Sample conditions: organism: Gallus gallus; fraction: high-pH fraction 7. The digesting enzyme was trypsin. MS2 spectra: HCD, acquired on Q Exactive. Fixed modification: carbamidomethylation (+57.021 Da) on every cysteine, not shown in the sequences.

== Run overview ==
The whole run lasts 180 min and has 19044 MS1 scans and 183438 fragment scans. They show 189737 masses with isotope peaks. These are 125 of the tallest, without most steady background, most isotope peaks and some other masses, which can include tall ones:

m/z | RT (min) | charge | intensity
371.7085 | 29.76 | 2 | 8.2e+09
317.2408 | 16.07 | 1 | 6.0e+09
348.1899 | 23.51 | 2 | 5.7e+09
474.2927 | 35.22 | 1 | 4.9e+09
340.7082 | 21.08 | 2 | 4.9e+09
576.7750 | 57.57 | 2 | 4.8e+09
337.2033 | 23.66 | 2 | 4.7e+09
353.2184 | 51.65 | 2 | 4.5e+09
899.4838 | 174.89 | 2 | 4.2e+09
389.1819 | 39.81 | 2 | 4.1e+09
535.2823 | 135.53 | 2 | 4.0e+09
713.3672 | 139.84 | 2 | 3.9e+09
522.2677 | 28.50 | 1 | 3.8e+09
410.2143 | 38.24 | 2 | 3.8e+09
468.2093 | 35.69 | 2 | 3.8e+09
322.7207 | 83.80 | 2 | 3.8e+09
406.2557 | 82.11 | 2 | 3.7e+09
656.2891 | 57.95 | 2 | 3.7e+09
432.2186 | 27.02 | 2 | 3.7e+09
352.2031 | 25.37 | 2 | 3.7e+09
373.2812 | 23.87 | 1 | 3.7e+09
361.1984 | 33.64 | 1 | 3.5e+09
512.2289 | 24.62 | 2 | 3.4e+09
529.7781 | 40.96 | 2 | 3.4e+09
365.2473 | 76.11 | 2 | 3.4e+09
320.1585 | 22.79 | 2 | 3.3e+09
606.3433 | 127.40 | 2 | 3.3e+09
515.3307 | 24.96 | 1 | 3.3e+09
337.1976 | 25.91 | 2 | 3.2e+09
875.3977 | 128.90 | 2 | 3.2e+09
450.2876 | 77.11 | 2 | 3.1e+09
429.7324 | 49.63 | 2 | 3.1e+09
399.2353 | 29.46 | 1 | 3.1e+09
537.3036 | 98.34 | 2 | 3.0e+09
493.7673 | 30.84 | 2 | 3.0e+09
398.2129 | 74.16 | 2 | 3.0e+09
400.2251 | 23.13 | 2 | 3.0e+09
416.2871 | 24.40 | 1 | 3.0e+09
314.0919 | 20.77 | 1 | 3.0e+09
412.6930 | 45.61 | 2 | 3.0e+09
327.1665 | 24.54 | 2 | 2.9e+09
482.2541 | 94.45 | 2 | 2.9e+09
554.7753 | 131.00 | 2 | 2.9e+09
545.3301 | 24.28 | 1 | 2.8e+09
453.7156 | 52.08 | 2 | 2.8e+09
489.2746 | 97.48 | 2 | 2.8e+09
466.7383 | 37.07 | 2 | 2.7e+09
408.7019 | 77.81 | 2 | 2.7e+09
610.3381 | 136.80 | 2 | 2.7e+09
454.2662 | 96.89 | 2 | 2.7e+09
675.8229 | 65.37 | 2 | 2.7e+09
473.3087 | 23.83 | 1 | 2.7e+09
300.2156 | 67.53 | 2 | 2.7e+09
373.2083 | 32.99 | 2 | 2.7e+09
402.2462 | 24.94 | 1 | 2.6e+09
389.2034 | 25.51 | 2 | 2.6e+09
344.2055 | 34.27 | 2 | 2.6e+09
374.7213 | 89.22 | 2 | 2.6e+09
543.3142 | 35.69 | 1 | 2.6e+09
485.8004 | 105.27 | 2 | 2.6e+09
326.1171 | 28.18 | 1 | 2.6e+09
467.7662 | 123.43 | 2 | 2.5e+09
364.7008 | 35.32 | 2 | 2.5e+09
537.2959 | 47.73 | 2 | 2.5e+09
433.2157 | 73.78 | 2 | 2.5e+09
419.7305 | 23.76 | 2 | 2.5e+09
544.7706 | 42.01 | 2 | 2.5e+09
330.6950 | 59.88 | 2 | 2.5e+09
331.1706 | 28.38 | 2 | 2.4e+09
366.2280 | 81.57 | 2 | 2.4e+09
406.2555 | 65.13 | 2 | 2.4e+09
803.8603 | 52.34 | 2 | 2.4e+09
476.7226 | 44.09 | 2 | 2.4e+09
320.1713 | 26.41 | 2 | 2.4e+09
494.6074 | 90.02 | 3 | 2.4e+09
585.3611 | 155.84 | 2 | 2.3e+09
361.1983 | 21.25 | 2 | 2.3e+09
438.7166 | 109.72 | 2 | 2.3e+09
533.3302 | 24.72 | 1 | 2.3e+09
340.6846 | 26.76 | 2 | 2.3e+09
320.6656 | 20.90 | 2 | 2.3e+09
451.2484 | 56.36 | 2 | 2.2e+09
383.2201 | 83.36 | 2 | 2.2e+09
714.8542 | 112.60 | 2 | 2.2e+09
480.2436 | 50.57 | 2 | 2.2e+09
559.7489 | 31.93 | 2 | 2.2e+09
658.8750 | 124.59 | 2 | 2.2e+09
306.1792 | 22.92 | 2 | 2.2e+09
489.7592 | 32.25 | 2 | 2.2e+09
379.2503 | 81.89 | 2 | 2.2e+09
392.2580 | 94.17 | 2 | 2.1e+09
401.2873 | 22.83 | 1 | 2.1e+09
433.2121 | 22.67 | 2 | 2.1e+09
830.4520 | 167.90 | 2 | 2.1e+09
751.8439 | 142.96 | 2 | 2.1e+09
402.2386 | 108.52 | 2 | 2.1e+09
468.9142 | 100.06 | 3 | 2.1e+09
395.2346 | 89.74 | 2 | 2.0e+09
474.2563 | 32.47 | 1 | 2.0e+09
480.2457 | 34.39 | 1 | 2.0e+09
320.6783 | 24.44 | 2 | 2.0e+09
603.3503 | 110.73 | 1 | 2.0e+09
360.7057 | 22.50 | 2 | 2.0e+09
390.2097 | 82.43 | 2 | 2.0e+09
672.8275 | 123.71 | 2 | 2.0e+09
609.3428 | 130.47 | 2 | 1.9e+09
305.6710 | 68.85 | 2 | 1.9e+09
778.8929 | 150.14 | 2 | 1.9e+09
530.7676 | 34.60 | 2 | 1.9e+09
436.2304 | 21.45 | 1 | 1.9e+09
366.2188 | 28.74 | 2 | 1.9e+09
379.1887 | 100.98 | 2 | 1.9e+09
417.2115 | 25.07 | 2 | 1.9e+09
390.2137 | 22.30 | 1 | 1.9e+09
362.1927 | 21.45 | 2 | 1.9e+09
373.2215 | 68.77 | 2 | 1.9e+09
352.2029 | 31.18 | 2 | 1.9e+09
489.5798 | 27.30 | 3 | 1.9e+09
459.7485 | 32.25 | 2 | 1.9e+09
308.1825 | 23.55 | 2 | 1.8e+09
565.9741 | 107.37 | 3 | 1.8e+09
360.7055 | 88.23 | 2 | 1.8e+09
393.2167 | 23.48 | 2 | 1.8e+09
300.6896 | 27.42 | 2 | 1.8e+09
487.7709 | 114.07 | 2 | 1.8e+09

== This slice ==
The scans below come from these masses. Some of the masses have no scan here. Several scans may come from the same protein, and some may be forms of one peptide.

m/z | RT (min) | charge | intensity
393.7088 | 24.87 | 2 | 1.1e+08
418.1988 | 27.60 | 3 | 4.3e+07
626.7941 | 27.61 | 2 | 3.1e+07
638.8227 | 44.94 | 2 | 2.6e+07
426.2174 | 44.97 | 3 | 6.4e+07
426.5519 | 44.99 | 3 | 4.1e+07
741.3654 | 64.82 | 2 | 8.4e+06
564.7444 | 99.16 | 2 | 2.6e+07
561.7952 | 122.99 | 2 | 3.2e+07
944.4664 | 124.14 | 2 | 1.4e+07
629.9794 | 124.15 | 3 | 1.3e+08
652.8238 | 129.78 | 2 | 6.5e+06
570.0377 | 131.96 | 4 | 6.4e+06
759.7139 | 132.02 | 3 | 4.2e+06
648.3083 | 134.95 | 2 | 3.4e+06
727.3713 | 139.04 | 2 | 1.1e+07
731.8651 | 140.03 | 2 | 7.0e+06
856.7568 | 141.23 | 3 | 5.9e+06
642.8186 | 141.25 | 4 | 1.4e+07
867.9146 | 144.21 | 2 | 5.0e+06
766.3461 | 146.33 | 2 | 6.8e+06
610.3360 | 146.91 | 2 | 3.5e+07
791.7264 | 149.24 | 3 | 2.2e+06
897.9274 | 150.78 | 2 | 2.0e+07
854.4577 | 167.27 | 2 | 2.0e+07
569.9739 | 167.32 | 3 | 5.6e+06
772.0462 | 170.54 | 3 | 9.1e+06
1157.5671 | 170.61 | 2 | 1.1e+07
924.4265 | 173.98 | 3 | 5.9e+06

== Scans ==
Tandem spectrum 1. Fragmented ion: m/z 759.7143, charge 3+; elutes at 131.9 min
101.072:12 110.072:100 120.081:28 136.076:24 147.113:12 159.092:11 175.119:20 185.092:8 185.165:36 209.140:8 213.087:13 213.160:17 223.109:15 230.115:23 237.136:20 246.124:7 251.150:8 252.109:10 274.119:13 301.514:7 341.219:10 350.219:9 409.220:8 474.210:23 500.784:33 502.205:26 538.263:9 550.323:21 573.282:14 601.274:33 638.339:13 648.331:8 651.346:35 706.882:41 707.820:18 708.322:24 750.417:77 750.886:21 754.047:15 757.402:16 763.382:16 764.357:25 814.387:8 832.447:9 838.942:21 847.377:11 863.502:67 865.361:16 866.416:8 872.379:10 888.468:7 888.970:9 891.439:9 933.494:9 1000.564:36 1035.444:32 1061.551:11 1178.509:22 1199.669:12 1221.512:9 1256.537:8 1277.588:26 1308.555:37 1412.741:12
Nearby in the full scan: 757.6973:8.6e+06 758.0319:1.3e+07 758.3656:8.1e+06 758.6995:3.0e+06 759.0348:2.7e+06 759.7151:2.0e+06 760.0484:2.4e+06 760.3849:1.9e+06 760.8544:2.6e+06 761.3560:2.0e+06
Putative peptide: SYNHVYTPTDVHLVIEYAR (0.99)
From: Beta-hexosaminidase (HEXB, F1NTQ2)
Assignments: imm(H) (110.072); imm(Y) (136.076); y1 (175.119); LV-CO internal (185.165); HV-CO internal (209.140); LV internal (213.160); a2 (223.109); HV internal (237.136); HL internal (251.150); NH internal (252.109); VHL internal (350.219); y3 (409.220); a4 (474.210); y8(2+) (500.784); b4 (502.205); y4 (538.263); y9(2+) (550.323); a5 (573.282); b5 (601.274); y16(3+) (638.339); y5 (651.346); y12(2+) (706.882); b12(2+) (707.820); b12(2+) iso1 (708.322); y6 (750.417); precursor-NH3(3+) (754.047); y13(2+) (757.402); b13(2+) (764.357); y14(2+) (838.942); b7-H2O (847.377); y7 (863.502); y15(2+) (888.468); y15(2+) iso1 (888.970); y8 (1000.564); b10 (1178.509); b11 (1277.588); y12 (1412.741)

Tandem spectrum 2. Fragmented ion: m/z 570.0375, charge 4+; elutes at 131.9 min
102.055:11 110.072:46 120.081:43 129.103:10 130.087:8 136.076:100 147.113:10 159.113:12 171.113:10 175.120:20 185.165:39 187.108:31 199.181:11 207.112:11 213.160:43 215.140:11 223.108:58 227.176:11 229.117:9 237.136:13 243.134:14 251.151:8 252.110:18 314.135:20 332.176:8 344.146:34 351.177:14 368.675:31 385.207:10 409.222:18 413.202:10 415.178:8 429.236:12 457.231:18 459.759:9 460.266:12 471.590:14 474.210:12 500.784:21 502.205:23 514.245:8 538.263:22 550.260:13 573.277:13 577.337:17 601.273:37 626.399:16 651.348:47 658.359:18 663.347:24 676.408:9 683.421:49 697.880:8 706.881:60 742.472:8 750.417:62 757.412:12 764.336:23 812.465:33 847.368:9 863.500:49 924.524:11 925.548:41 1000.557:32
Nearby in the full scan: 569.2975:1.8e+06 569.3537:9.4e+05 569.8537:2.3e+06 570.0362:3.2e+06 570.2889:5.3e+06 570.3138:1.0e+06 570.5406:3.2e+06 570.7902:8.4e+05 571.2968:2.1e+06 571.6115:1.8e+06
The same neutral mass as scan 1, at another charge and at about the same time. The peaks in common include that scan's y4, y5, y6, y7, y8, y8(2+), y12(2+) and y13(2+).
Putative peptide: SYNHVYTPTDVHLVIEYAR (0.99)
From: Beta-hexosaminidase (HEXB, F1NTQ2)
Assignments: imm(E) (102.055); imm(H) (110.072); imm(Y) (136.076); y1 (175.120); LV-CO internal (185.165); LV internal (213.160); IE-CO internal (215.140); a2 (223.108); HV internal (237.136); IE internal (243.134); HL internal (251.151); NH internal (252.110); PTD internal (314.135); NHV internal (351.177); y3 (409.222); PTDV internal (413.202); y12(3+) (471.590); a4 (474.210); y8(2+) (500.784); b4 (502.205); YNHV internal (514.245); y4 (538.263); PTDVH internal (550.260); a5 (573.277); b5 (601.273); y5 (651.348); y11(2+) (658.359); PTDVHL internal (663.347); y12-H2O(2+) (697.880); y12(2+) (706.881); y6 (750.417); y13(2+) (757.412); b6 (764.336); b7-H2O (847.368); y7 (863.500); y8 (1000.557)

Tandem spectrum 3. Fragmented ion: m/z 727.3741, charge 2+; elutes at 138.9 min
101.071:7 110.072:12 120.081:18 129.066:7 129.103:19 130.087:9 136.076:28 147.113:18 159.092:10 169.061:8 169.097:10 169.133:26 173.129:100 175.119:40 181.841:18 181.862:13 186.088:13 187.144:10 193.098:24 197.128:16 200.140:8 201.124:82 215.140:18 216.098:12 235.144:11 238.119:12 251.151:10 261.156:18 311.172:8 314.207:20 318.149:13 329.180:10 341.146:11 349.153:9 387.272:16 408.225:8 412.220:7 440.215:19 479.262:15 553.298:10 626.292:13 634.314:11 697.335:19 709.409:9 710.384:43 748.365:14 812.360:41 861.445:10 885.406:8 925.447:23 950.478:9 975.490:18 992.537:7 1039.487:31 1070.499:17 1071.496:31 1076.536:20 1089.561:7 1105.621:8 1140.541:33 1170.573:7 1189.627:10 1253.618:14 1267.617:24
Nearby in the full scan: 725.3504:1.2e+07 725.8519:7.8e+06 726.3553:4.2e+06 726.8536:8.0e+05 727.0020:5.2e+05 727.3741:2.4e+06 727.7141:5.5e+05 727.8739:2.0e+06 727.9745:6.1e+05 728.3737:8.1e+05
Putative peptide: SILTNLDAM(ox)AFNK (0.99)
From: Beta-hexosaminidase (HEXB, F1NTQ2)
Assignments: imm(F) (120.081); y1-H2O (129.103); y1-NH3 (130.087); y1 (147.113); a2 (173.129); LT-CO internal (187.144); LT-H2O internal (197.128); b2 (201.124); LT internal (215.140); TN internal (216.098); y2 (261.156); LTN-H2O internal (311.172); b3 (314.207); LTN internal (329.180); y3 (408.225); y4 (479.262); y5 (626.292); y6 (697.335); y7-CH4SO (748.365); y7 (812.360); y8-CH4SO (861.445); y8 (925.447); b9 (975.490); y9 (1039.487); y10-CH4SO (1076.536); y10 (1140.541); y11-CH4SO (1189.627); y11 (1253.618)

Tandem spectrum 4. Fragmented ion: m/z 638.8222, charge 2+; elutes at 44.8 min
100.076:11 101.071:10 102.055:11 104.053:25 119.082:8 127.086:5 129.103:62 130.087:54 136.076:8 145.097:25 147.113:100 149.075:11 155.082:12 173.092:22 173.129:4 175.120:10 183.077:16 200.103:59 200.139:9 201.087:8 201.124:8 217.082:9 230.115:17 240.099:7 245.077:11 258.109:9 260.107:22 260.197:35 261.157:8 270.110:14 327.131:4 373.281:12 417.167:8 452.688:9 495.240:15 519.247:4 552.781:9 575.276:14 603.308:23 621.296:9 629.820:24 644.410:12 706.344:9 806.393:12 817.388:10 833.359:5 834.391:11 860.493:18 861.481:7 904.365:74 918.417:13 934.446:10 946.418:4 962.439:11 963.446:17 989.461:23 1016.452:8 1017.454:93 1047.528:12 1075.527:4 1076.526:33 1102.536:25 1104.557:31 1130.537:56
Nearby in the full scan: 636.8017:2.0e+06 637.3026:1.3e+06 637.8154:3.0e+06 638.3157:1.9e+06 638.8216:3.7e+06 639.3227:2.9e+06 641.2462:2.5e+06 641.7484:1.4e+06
Putative peptide: ATDETDRDIIK (0.99)
From: Microtubule actin crosslinking factor 1 (MACF1, A0A8V0Z4R2)
Assignments: imm(E) (102.055); y1-H2O (129.103); y1-NH3 (130.087); a2 (145.097); y1 (147.113); b2-H2O (155.082); b2 (173.092); TD internal (217.082); DE internal (245.077); y2 (260.197); b3-H2O (270.110); y3 (373.281); b4 (417.167); b8(2+) (452.688); y9(2+) (552.781); y10(2+) (603.308); precursor-H2O(2+) (629.820); y5 (644.410); y7 (860.493); b8 (904.365); a9 (989.461); b9 (1017.454); a10 (1102.536); y9 (1104.557); b10 (1130.537)

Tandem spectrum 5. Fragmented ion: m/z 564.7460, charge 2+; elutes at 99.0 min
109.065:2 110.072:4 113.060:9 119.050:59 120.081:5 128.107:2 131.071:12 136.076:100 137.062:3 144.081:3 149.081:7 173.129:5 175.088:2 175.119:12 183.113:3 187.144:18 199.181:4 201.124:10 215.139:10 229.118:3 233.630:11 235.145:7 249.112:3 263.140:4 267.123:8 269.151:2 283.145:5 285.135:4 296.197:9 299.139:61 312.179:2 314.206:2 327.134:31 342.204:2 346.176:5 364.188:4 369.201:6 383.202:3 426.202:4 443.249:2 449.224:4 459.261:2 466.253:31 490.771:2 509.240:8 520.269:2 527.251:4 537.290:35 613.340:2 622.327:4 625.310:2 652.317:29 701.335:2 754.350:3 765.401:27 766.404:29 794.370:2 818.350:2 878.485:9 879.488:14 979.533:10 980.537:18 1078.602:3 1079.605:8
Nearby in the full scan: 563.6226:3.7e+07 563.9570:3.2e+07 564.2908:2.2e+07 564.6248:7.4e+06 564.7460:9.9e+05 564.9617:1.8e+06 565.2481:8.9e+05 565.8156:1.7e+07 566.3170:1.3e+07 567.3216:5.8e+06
Putative peptide: none found

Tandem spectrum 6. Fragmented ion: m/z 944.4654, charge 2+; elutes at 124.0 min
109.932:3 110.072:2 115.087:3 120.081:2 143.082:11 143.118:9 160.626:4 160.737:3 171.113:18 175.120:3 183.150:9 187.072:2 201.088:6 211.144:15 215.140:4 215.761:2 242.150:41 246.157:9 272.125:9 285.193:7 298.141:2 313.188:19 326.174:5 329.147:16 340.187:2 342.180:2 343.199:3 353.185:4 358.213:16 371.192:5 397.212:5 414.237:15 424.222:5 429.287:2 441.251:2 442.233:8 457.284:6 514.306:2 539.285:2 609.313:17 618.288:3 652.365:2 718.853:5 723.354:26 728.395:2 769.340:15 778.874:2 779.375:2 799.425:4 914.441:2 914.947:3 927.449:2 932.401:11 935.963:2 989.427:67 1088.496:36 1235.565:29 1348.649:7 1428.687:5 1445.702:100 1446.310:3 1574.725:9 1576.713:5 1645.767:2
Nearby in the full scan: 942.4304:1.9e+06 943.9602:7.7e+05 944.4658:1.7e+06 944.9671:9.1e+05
Putative peptide: GIAAEPLFVGYCPHEAR selected as M+1 (0.99)
From: Beta-hexosaminidase (HEXB, F1NTQ2)
Assignments: imm(H) (110.072); AA-CO internal (115.087); imm(F) (120.081); AA internal (143.082); a2 (143.118); b2 (171.113); y1 (175.120); PL-CO internal (183.150); AE internal (201.088); PL internal (211.144); b3 (242.150); y2 (246.157); AAE internal (272.125); a4 (285.193); AEP internal (298.141); b4 (313.188); EPL internal (340.187); PLF internal (358.213); a5 (414.237); b5-H2O (424.222); b5 (442.233); PLFV internal (457.284); PLFVG internal (514.306); b6 (539.285); y5 (609.313); y10(2+) (618.288); b7 (652.365); y12(2+) (723.354); y6 (769.340); y13-H2O(2+) (778.874); y13-H2O(2+) iso1 (779.375); b8 (799.425); y7 (932.401); y8 (989.427); y9 (1088.496); y10 (1235.565); y11 (1348.649); y12-NH3 (1428.687); y12 (1445.702); y13 (1574.725); y14 (1645.767)

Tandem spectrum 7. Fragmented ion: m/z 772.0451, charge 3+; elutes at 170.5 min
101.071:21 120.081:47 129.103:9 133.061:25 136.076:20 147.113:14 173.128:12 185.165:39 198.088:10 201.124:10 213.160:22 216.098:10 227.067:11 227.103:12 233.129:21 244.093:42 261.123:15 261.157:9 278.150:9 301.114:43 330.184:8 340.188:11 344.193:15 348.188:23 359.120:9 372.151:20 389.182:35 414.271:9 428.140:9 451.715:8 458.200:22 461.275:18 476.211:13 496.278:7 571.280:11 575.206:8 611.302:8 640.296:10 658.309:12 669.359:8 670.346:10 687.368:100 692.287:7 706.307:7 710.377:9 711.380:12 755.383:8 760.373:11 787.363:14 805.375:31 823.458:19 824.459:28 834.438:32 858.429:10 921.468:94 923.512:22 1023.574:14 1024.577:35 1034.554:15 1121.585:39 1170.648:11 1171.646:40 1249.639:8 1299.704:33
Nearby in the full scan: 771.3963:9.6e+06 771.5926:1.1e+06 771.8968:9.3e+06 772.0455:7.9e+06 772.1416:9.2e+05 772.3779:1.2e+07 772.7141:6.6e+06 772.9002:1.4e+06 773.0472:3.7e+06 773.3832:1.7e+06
Putative peptide: IVDDQSFPYQSISFPELSNK (0.99)
From: Beta-hexosaminidase (HEXB, F1NTQ2)
Assignments: imm(Q) (101.071); imm(F) (120.081); y1-H2O (129.103); imm(Y) (136.076); y1 (147.113); SI-CO internal (173.128); a2 (185.165); QS-H2O internal (198.088); SI internal (201.124); b2 (213.160); QS internal (216.098); PE internal (227.103); PY-CO internal (233.129); DQ internal (244.093); PY internal (261.123); y2 (261.157); PEL internal (340.188); y3 (348.188); DDQ internal (359.120); PYQ internal (389.182); y4 (461.275); b6-H2O (640.296); b6 (658.309); y6-H2O (669.359); y6-NH3 (670.346); y6 (687.368); y13(2+) (755.383); b7-H2O (787.363); b7 (805.375); y7 (834.438); y8 (921.468); y9 (1034.554); y10 (1121.585); y11 (1249.639)

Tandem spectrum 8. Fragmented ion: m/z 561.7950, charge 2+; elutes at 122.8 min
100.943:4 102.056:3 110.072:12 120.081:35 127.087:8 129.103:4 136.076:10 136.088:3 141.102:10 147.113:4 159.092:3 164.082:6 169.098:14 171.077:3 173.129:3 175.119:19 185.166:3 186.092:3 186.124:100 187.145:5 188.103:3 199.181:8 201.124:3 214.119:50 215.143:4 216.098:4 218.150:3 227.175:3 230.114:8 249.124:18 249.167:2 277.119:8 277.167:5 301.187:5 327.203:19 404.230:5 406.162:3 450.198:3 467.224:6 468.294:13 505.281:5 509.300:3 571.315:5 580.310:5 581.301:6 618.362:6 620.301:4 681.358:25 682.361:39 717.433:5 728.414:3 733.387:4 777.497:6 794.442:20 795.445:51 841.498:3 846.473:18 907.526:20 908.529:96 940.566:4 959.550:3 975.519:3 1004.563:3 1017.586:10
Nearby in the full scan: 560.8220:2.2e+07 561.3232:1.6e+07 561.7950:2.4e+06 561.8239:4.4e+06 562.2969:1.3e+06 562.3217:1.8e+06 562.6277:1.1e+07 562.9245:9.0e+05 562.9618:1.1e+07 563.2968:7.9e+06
Putative peptide: FEEVLTWAK (0.99)
From: Microtubule actin crosslinking factor 1 (MACF1, A0A8V0Z4R2)
Assignments: imm(E) (102.056); imm(F) (120.081); y1-H2O (129.103); y1 (147.113); imm(W) (159.092); y2-NH3 (201.124); y2 (218.150); a2 (249.124); b2 (277.119); y3 (404.230); b3 (406.162); y4 (505.281); y5 (618.362); y6 (717.433); y7 (846.473); y8 (975.519)
Another precursor seems to contribute: NTESIHYLM(ox)LPPVR, 3+, precursor 562.63. Ions: y1 (175.119); b2 (216.098); y4 (468.294); y6 (728.414); y7 (841.498); y8 (1004.563)

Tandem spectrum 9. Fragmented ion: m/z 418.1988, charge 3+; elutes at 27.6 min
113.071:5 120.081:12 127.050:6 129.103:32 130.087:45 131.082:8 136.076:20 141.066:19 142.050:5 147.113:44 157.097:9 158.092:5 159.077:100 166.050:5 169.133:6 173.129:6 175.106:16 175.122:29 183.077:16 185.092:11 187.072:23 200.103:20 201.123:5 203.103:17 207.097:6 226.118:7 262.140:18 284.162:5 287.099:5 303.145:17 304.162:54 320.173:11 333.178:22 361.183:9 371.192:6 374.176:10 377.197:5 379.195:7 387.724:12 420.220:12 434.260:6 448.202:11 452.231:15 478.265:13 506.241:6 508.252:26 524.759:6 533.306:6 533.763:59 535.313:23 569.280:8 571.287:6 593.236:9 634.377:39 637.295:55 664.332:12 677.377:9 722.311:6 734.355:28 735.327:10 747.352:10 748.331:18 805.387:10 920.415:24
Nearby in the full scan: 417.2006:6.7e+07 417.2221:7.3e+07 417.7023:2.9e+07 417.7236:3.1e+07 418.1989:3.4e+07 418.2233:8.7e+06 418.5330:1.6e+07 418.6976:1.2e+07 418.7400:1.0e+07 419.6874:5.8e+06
Putative peptide: DAYRPTTDADK (0.99)
From: Microtubule actin crosslinking factor 1 (MACF1, A0A8V0Z4R2)
Assignments: y1-H2O (129.103); y1-NH3 (130.087); imm(Y) (136.076); y1 (147.113); a2 (159.077); b2 (187.072); y2 (262.140); y3 (333.178); y7(2+) (374.176); y4 (448.202); y8(2+) (452.231); b4 (506.241); y9-H2O(2+) (524.759); y9(2+) (533.763); y10(2+) (569.280); y7 (747.352); b7 (805.387); b8 (920.415)

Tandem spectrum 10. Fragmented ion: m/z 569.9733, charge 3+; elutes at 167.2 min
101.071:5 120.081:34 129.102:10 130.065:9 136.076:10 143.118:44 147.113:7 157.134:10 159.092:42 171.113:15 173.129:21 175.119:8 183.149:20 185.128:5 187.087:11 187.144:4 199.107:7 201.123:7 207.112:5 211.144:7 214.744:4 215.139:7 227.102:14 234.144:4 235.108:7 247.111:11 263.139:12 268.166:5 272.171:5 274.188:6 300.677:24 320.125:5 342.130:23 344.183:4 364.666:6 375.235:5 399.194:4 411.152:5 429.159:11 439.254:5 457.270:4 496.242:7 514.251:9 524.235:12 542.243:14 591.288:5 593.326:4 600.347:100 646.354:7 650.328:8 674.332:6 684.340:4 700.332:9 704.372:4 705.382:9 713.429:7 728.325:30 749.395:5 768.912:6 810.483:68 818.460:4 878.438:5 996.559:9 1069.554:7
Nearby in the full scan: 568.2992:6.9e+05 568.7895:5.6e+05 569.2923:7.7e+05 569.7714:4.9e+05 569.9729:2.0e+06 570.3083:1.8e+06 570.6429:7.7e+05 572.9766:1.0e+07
Putative peptide: AVPEDSLWPLPQSIR (0.99)
From: Beta-hexosaminidase (HEXB, F1NTQ2)
Assignments: imm(Q) (101.071); a2 (143.118); imm(W) (159.092); b2 (171.113); SL-CO internal (173.129); y1 (175.119); PL-CO internal (183.149); PE-CO internal (199.107); SL internal (201.123); PL internal (211.144); PE internal (227.102); b3 (268.166); y5(2+) (300.677); PED internal (342.130); y3 (375.235); PEDS internal (429.159); PEDSL internal (542.243); y5 (600.347); y6 (713.429); PEDSLW internal (728.325); y7 (810.483); y8 (996.559)

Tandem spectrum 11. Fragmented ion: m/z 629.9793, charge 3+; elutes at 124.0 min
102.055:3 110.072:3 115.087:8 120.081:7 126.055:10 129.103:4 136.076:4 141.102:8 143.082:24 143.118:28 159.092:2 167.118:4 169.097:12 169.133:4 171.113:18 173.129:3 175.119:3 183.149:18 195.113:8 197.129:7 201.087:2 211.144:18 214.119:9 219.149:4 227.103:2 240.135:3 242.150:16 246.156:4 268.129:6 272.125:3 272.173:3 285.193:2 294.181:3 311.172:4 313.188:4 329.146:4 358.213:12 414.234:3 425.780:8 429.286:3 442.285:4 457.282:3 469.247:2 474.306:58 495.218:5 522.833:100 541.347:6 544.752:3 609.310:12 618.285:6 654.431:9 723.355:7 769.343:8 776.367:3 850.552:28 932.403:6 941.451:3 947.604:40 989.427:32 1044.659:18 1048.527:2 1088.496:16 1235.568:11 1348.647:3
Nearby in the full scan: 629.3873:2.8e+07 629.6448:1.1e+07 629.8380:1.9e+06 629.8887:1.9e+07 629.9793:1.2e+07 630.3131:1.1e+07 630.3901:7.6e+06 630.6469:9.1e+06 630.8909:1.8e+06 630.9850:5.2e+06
Putative peptide: GIAAEPLFVGYCPHEAR selected as M+1 (0.99)
From: Beta-hexosaminidase (HEXB, F1NTQ2)
Assignments: imm(E) (102.055); imm(H) (110.072); imm(F) (120.081); imm(Y) (136.076); a2 (143.118); b2 (171.113); y1 (175.119); b3 (242.150); y2 (246.156); AAE internal (272.125); a4 (285.193); b4 (313.188); PLF internal (358.213); PLFV internal (457.282); y8(2+) (495.218); y9(2+) (544.752); y5 (609.310); y10(2+) (618.285); y12(2+) (723.355); y6 (769.343); y7 (932.403); y8 (989.427); y9 (1088.496); y10 (1235.568); y11 (1348.647)

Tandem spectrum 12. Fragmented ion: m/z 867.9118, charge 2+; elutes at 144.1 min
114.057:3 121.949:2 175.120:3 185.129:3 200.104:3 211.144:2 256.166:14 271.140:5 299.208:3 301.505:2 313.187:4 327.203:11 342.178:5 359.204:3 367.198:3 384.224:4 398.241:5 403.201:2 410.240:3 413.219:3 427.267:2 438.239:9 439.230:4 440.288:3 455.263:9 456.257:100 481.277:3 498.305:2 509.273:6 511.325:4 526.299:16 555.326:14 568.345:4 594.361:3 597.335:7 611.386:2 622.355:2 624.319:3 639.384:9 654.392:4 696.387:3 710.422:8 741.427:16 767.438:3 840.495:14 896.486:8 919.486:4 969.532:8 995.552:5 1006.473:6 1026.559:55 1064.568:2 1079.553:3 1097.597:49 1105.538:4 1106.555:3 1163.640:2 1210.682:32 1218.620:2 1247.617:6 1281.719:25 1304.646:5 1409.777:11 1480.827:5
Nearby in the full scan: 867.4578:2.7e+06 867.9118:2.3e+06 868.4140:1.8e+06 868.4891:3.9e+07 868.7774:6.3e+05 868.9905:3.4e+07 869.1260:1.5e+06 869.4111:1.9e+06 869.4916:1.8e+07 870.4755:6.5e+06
Putative peptide: GAGSSAGPACGLLQDAFR (0.35); alternatively NRCSAFYRDVGAYR (0.10)
The fragments do not clearly separate these candidates.
From: Beta-hexosaminidase (HEXB, F1NTQ2), if the peptide is right
Assignments (first sequence): y1 (175.120); y11(2+) (624.319); y8 (919.486); y11 (1247.617); y12 (1304.646)

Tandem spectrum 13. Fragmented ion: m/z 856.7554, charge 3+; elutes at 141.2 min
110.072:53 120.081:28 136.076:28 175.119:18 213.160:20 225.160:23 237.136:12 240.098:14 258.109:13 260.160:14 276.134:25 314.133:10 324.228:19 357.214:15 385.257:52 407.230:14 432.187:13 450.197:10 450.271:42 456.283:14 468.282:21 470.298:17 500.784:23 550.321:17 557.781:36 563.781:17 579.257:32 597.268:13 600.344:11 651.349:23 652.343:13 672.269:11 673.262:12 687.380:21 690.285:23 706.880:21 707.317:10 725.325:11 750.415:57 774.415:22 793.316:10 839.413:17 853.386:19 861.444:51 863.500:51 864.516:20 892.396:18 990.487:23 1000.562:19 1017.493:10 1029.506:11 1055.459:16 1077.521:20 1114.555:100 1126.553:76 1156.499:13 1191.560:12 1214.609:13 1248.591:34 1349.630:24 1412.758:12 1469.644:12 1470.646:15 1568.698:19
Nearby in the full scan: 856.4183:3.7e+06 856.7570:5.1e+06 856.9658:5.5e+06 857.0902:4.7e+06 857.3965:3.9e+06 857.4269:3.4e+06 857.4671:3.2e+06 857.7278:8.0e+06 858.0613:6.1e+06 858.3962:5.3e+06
Against scan 1, the neutral mass is about 291.12 Da heavier. Recurring here: scan 1's y5, y6, y7, y8, y8(2+), y9(2+), y12 and y12(2+). Moved by the same mass, divided by the ion's charge: that scan's b5 to 892.396 (b8 here), b10 to 1469.644 (b13 here), b11 to 1568.698 (b14 here), b12(2+) to 853.386 (b15(2+) here).
Putative peptide: GAYSYNHVYTPTDVHLVIEYAR (0.90)
From: Beta-hexosaminidase (HEXB, F1NTQ2)
Assignments: imm(H) (110.072); imm(Y) (136.076); y1 (175.119); PTD internal (314.133); y8(2+) (500.784); y9(2+) (550.321); y5 (651.349); y12(2+) (706.880); y6 (750.415); b15(2+) (853.386); y7 (863.500); b8 (892.396); y8 (1000.562); b9 (1055.459); b10 (1156.499); y12 (1412.758); b13 (1469.644); b13 iso1 (1470.646); b14 (1568.698)
Another precursor seems to contribute: EQFGNNPFSSLTGNSESSSSQPLR, 3+, precursor 857.40. Ions: b2 (258.109); y3 (385.257); y5 (600.344); y6 (687.380); b6 (690.285); y7 (774.415); y8 (861.444); y9 (990.487); y10 (1077.521); y11 (1191.560); y12 (1248.591); y13 (1349.630)

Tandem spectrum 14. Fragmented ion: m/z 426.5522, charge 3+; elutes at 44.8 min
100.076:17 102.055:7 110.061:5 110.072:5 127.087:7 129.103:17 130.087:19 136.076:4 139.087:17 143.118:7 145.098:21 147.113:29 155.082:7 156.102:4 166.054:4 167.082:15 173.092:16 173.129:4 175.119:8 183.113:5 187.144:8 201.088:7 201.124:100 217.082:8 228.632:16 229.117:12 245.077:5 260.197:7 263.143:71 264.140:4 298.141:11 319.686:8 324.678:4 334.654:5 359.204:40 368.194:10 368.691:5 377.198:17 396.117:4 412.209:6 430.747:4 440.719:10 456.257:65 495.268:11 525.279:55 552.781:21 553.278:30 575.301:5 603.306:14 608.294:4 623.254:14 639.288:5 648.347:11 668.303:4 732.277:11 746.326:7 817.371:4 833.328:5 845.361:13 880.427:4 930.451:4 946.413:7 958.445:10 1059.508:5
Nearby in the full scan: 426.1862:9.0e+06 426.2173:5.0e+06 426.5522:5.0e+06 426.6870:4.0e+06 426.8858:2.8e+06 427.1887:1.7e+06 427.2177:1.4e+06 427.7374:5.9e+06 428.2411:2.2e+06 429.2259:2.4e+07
Putative peptide: ATDETDRDIIK selected as M+1 (0.99)
From: Microtubule actin crosslinking factor 1 (MACF1, A0A8V0Z4R2)
Assignments: imm(E) (102.055); y1-H2O (129.103); y1-NH3 (130.087); a2 (145.098); y1 (147.113); b2-H2O (155.082); b2 (173.092); y3(2+) (187.144); y2 (260.197); y7(2+) (430.747); y8(2+) (495.268); y9(2+) (552.781); y9(2+) iso1 (553.278); y10(2+) (603.306)

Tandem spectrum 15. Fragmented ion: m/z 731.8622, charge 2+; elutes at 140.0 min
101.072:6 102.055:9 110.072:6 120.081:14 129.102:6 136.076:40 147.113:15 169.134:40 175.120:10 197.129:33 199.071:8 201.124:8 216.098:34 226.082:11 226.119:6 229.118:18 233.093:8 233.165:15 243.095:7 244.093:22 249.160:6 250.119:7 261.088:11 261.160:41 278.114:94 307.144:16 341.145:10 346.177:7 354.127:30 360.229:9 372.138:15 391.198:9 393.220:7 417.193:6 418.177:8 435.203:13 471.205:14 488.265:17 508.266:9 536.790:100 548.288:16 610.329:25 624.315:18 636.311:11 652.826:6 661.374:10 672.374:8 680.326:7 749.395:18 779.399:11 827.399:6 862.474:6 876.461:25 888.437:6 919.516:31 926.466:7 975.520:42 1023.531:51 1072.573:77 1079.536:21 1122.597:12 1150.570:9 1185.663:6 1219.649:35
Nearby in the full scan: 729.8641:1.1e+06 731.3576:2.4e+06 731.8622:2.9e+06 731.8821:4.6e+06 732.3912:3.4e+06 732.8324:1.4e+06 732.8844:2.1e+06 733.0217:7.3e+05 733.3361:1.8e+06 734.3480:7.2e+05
Putative peptide: SAGPACGLLQDAFR (0.99)
From: Beta-hexosaminidase (HEXB, F1NTQ2)
Assignments: imm(Q) (101.072); imm(F) (120.081); y1 (175.120); b3 (216.098); y11(2+) (624.315); y5 (636.311); y12(2+) (652.826); y6 (749.395); y7 (862.474); y9 (1079.536); y10 (1150.570)

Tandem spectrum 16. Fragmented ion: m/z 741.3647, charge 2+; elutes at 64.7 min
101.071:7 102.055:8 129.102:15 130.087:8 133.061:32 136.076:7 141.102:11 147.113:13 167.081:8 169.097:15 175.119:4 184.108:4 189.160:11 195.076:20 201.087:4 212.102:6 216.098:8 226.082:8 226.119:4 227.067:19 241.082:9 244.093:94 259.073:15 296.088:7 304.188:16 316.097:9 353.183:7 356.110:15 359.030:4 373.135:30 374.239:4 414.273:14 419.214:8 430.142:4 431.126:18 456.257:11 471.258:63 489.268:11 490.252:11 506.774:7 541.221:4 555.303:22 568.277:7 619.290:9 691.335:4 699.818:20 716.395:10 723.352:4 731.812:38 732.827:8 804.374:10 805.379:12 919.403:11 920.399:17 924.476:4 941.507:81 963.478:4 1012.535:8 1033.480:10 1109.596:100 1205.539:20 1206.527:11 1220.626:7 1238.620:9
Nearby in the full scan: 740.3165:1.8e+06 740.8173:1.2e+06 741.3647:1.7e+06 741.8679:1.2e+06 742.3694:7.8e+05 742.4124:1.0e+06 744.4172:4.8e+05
Putative peptide: DQEPAPQNIDQVK (0.99)
From: Microtubule actin crosslinking factor 1 (MACF1, A0A8V0Z4R2)
Assignments: imm(Q) (101.071); imm(E) (102.055); y1-H2O (129.102); y1-NH3 (130.087); PA-CO internal (141.102); y1 (147.113); PA internal (169.097); a2 (216.098); b2-H2O (226.082); PQ internal (226.119); b2-NH3 (227.067); b2 (244.093); b3-NH3 (356.110); b3 (373.135); y3 (374.239); y8(2+) (471.258); y4 (489.268); y9(2+) (506.774); b5 (541.221); y10(2+) (555.303); PQNID internal (568.277); y6 (716.395); y8-NH3 (924.476); y8 (941.507); y9 (1012.535); y10 (1109.596); y11-H2O (1220.626)

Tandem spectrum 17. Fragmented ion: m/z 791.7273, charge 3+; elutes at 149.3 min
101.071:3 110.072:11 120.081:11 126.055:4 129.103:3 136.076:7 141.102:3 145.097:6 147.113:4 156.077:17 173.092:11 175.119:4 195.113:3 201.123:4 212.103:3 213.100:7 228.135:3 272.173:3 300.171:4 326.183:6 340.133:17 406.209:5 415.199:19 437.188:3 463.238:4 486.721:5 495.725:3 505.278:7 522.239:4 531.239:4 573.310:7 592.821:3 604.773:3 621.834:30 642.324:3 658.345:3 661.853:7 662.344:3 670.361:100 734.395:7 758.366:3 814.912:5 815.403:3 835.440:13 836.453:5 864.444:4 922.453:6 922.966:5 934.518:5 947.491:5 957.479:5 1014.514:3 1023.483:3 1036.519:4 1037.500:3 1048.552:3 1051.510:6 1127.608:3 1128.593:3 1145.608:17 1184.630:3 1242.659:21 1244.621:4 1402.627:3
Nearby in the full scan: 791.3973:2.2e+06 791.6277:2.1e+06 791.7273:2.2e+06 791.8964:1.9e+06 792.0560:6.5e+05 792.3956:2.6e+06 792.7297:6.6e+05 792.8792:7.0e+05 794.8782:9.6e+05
Putative peptide: TAVGMGEVILSACHPDCITTIK (0.90)
From: Microtubule actin crosslinking factor 1 (MACF1, A0A8V0Z4R2)
Assignments: imm(H) (110.072); y1-H2O (129.103); a2 (145.097); y1 (147.113); b2 (173.092); y13(2+) (758.366); y14(2+) (814.912); y15(2+) (864.444); y8 (947.491); y17(2+) (957.479); y19(2+) (1051.510)

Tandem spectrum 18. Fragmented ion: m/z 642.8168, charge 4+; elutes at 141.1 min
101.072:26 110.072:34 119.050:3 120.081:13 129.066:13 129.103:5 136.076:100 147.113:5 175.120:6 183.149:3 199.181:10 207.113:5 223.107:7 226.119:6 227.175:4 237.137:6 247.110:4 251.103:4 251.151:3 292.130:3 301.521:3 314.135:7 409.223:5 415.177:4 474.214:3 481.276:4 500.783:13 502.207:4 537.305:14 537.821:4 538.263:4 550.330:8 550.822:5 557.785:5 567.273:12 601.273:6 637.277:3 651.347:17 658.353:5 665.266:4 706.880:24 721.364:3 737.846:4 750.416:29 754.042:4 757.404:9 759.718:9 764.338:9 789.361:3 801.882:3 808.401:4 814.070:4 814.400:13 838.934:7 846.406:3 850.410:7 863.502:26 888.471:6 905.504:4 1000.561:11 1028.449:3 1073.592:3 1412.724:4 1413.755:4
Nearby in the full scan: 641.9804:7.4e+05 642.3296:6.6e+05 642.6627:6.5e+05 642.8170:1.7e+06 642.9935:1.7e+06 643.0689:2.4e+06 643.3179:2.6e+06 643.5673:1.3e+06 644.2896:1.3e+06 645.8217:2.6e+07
Same neutral mass as scan 13, at another charge and at about the same time. Recurring here: that scan's y1, y5, y6, y7, y8, y8(2+) and y12(2+).
Putative peptide: GAYSYNHVYTPTDVHLVIEYAR (0.99)
From: Beta-hexosaminidase (HEXB, F1NTQ2)
Assignments: a2 (101.072); imm(H) (110.072); b2 (129.066); imm(Y) (136.076); y1 (175.120); YS-CO internal (223.107); HV internal (237.137); YS internal (251.103); HL internal (251.151); b3 (292.130); PTD internal (314.135); y3 (409.223); YNH internal (415.177); y8(2+) (500.783); SYNH internal (502.207); y4 (538.263); y5 (651.347); y11(2+) (658.353); y12(2+) (706.880); y6 (750.416); y13(2+) (757.404); y19(3+) (759.718); y20(3+) (814.070); y14(2+) (838.934); y7 (863.502); y15(2+) (888.471); y8 (1000.561)

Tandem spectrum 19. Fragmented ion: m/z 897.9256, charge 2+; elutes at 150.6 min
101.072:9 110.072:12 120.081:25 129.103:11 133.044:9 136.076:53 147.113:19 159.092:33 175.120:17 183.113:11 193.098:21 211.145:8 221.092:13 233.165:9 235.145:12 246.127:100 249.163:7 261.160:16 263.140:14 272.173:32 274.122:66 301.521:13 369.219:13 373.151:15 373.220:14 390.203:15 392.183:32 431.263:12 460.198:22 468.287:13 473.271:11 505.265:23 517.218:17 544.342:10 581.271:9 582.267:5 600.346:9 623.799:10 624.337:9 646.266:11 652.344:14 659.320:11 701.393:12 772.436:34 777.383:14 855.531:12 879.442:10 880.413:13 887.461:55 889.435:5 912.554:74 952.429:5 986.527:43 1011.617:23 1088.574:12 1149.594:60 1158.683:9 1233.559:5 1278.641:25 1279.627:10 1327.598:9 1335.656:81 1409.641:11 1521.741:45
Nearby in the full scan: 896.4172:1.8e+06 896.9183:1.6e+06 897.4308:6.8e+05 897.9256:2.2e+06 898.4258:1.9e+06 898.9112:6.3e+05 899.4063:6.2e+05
Putative peptide: CLWGEYVDATNLTPR (0.95)
From: Beta-hexosaminidase (HEXB, F1NTQ2)
Assignments: a1 (133.044); imm(Y) (136.076); imm(W) (159.092); y1 (175.120); YV-CO internal (235.145); a2 (246.127); YV internal (263.140); y2 (272.173); b2 (274.122); WGE internal (373.151); y3 (373.220); EYV internal (392.183); b3 (460.198); y4-H2O (468.287); b4 (517.218); y5 (600.346); b5 (646.266); y12-H2O(2+) (659.320); y6 (701.393); y7 (772.436); y8 (887.461); y9 (986.527); y10 (1149.594); y11 (1278.641); y12 (1335.656); y13 (1521.741)

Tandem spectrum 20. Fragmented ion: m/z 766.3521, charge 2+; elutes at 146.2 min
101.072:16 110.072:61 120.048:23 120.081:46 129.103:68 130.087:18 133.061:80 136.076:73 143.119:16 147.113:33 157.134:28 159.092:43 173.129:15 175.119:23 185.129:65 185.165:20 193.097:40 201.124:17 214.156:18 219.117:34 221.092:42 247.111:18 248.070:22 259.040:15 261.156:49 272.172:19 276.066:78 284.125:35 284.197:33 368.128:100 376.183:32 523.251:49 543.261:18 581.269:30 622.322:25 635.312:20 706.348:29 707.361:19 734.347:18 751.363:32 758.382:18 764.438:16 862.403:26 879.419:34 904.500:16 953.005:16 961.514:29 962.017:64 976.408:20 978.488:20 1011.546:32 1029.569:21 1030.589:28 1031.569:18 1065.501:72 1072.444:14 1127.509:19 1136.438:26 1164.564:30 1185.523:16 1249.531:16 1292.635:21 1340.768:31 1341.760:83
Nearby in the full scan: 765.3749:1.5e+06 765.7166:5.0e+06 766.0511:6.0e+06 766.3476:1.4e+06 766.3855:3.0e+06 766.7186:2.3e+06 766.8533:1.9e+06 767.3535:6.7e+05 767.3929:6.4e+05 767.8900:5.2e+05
Putative peptide: GYM(ox)VWQEVFDNK (0.90)
From: Beta-hexosaminidase (HEXB, F1NTQ2)
Assignments: imm(Q) (101.072); imm(F) (120.081); y1-H2O (129.103); y1-NH3 (130.087); imm(Y) (136.076); y1 (147.113); imm(W) (159.092); a2 (193.097); b2 (221.092); y2 (261.156); b3 (368.128); y3 (376.183); y4 (523.251); y5 (622.322); precursor-CH4SO(2+) (734.347); y6 (751.363); y7-NH3 (862.403); y7 (879.419); y8 (1065.501); y9 (1164.564)

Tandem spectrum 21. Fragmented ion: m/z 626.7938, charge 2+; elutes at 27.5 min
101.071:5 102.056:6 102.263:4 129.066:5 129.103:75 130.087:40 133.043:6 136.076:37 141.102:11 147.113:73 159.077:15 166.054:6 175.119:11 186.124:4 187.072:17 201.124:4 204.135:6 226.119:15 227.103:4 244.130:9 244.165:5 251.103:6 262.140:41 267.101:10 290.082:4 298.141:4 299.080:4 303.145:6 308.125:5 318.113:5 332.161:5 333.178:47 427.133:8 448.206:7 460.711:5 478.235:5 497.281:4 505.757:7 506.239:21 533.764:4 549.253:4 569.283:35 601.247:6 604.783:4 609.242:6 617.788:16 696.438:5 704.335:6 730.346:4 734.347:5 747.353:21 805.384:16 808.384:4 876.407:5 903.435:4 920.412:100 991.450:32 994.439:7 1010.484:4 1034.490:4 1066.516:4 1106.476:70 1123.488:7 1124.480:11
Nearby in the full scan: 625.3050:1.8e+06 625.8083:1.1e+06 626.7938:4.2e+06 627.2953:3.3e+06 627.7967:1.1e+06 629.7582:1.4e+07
Same neutral mass as scan 9, in a different charge state and at about the same time. The peaks in common include that scan's b8, y1, y2, y3, y4, y7, y9(2+) and y10(2+).
Putative peptide: DAYRPTTDADK (0.99)
From: Microtubule actin crosslinking factor 1 (MACF1, A0A8V0Z4R2)
Assignments: y1-H2O (129.103); y1-NH3 (130.087); imm(Y) (136.076); y1 (147.113); a2 (159.077); b2 (187.072); y2-H2O (244.130); y2 (262.140); y3 (333.178); y4 (448.206); b8(2+) (460.711); b4 (506.239); y9(2+) (533.764); y5 (549.253); y10(2+) (569.283); PTTDAD internal (601.247); precursor-H2O(2+) (617.788); b6 (704.335); y7 (747.353); b7 (805.384); b8 (920.412); b9 (991.450); y9 (1066.516); b10 (1106.476)

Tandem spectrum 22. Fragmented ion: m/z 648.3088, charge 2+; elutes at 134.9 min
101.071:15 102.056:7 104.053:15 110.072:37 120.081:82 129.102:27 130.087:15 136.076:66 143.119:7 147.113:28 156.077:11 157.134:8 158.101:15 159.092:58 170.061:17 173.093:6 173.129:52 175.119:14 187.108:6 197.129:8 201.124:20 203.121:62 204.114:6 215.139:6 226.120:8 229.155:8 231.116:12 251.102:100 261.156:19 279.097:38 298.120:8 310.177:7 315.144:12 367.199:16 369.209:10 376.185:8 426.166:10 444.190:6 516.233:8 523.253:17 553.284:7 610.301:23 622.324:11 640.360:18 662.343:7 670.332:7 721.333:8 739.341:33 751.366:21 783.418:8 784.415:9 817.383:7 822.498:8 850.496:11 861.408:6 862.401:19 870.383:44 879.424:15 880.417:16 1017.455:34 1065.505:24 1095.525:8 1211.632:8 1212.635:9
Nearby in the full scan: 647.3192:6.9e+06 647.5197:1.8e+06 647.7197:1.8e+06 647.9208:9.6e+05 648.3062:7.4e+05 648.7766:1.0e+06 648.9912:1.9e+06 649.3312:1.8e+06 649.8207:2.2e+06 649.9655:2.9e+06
Against scan 20, this peptide measures about 236.09 Da lighter. The peaks in common include scan 20's y1, y2, y3, y4, y5, y6, y7 and y8.
Putative peptide: MVWQEVFDNK (0.99)
From: Beta-hexosaminidase (HEXB, F1NTQ2)
Assignments: imm(Q) (101.071); imm(E) (102.056); imm(M) (104.053); imm(F) (120.081); y1-H2O (129.102); y1-NH3 (130.087); y1 (147.113); imm(W) (159.092); a2 (203.121); b2 (231.116); y2 (261.156); y3 (376.185); WQE internal (444.190); y4 (523.253); y5 (622.324); y6 (751.366); y7-H2O (861.408); y7-NH3 (862.401); y7 (879.424); b8-H2O (1017.455); y8 (1065.505)

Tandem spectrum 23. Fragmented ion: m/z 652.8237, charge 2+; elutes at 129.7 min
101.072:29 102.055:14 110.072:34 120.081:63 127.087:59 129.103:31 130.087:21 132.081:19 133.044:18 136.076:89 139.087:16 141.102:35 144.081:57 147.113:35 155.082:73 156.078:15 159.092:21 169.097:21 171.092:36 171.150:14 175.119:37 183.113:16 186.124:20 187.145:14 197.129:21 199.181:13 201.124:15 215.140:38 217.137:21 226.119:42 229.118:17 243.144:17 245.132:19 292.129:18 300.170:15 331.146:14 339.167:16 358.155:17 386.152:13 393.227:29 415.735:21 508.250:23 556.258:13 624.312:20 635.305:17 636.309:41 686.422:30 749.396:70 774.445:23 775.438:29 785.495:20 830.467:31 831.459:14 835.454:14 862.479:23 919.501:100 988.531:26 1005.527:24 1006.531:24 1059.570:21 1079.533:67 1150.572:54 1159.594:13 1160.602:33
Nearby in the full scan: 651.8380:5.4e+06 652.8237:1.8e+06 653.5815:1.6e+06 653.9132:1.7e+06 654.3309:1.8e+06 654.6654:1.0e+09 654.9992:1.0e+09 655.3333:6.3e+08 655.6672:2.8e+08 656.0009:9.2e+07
Relative to scan 15, this peptide measures about 158.08 Da lighter. Recurring here: that scan's y1, y5, y6, y7, y9, y10 and y11(2+).
Putative peptide: GPACGLLQDAFR (0.99)
From: Beta-hexosaminidase (HEXB, F1NTQ2)
Assignments: imm(Q) (101.072); imm(F) (120.081); a2 (127.087); imm(C(cam)) (133.044); b2 (155.082); y1 (175.119); b3 (226.119); CGL internal (331.146); a4 (358.155); b4 (386.152); y3 (393.227); y4 (508.250); b6 (556.258); y11(2+) (624.312); y5 (636.309); y6 (749.396); y7 (862.479); y8 (919.501); y9 (1079.533); y10 (1150.572)

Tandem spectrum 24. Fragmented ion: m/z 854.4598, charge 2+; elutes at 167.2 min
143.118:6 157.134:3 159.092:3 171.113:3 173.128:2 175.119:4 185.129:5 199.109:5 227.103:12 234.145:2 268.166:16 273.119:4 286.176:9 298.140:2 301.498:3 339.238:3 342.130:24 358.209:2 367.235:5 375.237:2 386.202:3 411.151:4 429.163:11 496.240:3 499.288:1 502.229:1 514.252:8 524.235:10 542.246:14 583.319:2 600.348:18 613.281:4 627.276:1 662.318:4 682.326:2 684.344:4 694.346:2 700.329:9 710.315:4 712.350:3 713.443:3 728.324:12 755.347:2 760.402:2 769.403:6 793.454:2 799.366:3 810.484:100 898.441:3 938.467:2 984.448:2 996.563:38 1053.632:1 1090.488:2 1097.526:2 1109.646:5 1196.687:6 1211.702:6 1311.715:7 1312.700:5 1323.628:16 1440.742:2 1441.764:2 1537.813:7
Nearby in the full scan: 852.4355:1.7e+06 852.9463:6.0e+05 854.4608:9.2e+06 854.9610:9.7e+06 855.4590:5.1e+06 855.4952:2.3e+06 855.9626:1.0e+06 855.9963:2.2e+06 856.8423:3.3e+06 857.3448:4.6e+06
Same neutral mass as scan 10, at another charge and at about the same time. Recurring here: scan 10's b2, b3, y1, y3, y5, y6, y7 and y8.
Putative peptide: AVPEDSLWPLPQSIR (0.99)
From: Beta-hexosaminidase (HEXB, F1NTQ2)
Assignments: a2 (143.118); imm(W) (159.092); b2 (171.113); y1 (175.119); PE-CO internal (199.109); PE internal (227.103); b3 (268.166); PED internal (342.130); y3-NH3 (358.209); y3 (375.237); PEDS internal (429.163); DSLW internal (502.229); PEDSL internal (542.246); y5-NH3 (583.319); y5 (600.348); b7-H2O (694.346); b7 (712.350); y6 (713.443); PEDSLW internal (728.324); y13-H2O(2+) (760.402); y13(2+) (769.403); y7-NH3 (793.454); y7 (810.484); b8 (898.441); y8 (996.563); y9 (1109.646); y10 (1196.687); y11 (1311.715); y12 (1440.742); y13 (1537.813)

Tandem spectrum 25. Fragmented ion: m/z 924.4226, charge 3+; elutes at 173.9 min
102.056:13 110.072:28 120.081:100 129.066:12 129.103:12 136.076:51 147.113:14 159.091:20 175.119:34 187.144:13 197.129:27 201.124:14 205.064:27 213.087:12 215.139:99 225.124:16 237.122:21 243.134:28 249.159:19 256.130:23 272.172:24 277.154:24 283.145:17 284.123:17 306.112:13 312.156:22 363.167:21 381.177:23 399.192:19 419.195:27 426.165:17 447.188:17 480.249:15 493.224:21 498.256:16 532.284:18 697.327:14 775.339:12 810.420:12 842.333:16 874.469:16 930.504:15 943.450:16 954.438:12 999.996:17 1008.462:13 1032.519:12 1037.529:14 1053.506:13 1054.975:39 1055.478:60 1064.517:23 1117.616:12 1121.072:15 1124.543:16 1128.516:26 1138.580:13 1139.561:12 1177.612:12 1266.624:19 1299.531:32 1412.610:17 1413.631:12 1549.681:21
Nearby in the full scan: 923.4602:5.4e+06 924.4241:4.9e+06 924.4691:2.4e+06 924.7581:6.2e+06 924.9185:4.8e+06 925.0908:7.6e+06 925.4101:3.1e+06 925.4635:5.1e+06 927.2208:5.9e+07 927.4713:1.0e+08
Putative peptide: EISSVFPDAYIHLGGDEVSFDCWK (0.90)
From: Beta-hexosaminidase (HEXB, F1NTQ2)
Assignments: a1 (102.056); imm(H) (110.072); imm(F) (120.081); y1-H2O (129.103); imm(Y) (136.076); y1 (147.113); imm(W) (159.091); IS internal (201.124); PD internal (213.087); a2 (215.139); b2-H2O (225.124); b2 (243.134); YI-CO internal (249.159); YI internal (277.154); PDA internal (284.123); b3-H2O (312.156); b4-H2O (399.192); PDAY internal (447.188); y3 (493.224); b5-H2O (498.256); PDAYIH internal (697.327); y13(2+) (775.339); y18(2+) (1054.975); y18(2+) iso1 (1055.478); y19(2+) (1128.516); y11 (1299.531); y12 (1412.610); y13 (1549.681)

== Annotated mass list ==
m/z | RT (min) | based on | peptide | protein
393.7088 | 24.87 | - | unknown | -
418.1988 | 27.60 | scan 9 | DAYRPTTDADK | MACF1
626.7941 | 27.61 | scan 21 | DAYRPTTDADK | MACF1
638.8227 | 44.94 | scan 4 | ATDETDRDIIK | MACF1
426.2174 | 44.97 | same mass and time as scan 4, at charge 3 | ATDETDRDIIK | MACF1
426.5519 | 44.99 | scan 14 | ATDETDRDIIK selected as M+1 | MACF1
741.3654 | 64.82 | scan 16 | DQEPAPQNIDQVK | MACF1
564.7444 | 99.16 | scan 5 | unknown | -
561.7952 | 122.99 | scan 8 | FEEVLTWAK | MACF1
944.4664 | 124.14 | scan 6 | GIAAEPLFVGYCPHEAR selected as M+1 | HEXB
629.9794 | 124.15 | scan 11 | GIAAEPLFVGYCPHEAR selected as M+1 | HEXB
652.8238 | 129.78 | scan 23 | GPACGLLQDAFR | HEXB
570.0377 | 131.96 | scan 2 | SYNHVYTPTDVHLVIEYAR | HEXB
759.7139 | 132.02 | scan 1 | SYNHVYTPTDVHLVIEYAR | HEXB
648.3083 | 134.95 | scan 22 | MVWQEVFDNK | HEXB
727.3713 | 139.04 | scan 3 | SILTNLDAM(ox)AFNK | HEXB
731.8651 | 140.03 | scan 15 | SAGPACGLLQDAFR | HEXB
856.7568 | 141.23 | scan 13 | GAYSYNHVYTPTDVHLVIEYAR | HEXB
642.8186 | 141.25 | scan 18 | GAYSYNHVYTPTDVHLVIEYAR | HEXB
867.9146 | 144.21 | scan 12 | GAGSSAGPACGLLQDAFR (only a guess) | HEXB, if the peptide is right
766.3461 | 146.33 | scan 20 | GYM(ox)VWQEVFDNK | HEXB
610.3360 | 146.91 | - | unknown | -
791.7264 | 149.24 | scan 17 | TAVGMGEVILSACHPDCITTIK | MACF1
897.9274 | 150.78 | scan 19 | CLWGEYVDATNLTPR | HEXB
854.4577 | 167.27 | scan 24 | AVPEDSLWPLPQSIR | HEXB
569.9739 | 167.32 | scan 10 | AVPEDSLWPLPQSIR | HEXB
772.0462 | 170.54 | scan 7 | IVDDQSFPYQSISFPELSNK | HEXB
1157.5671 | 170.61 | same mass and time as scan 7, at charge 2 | IVDDQSFPYQSISFPELSNK | HEXB
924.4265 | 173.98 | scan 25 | EISSVFPDAYIHLGGDEVSFDCWK | HEXB

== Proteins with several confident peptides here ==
- Scans 1, 2, 3, 6, 7, 10, 11, 13, 15, 18, 19, 20, 22, 23, 24 and 25: 12 peptides of Beta-hexosaminidase (HEXB, F1NTQ2). These scans cover residues 48-62, 84-97, 218-230, 238-279, 339-362, 401-412, 487-501 and 540-556 of its 558 residues. Scan 12 may belong here too.
- Scans 4, 8, 9, 14, 16, 17 and 21: 5 peptides of Microtubule actin crosslinking factor 1 (MACF1, A0A8V0Z4R2). These scans cover residues 6173-6183, 6817-6838, 6848-6856, 6894-6906 and 7099-7109 of its 7412 residues.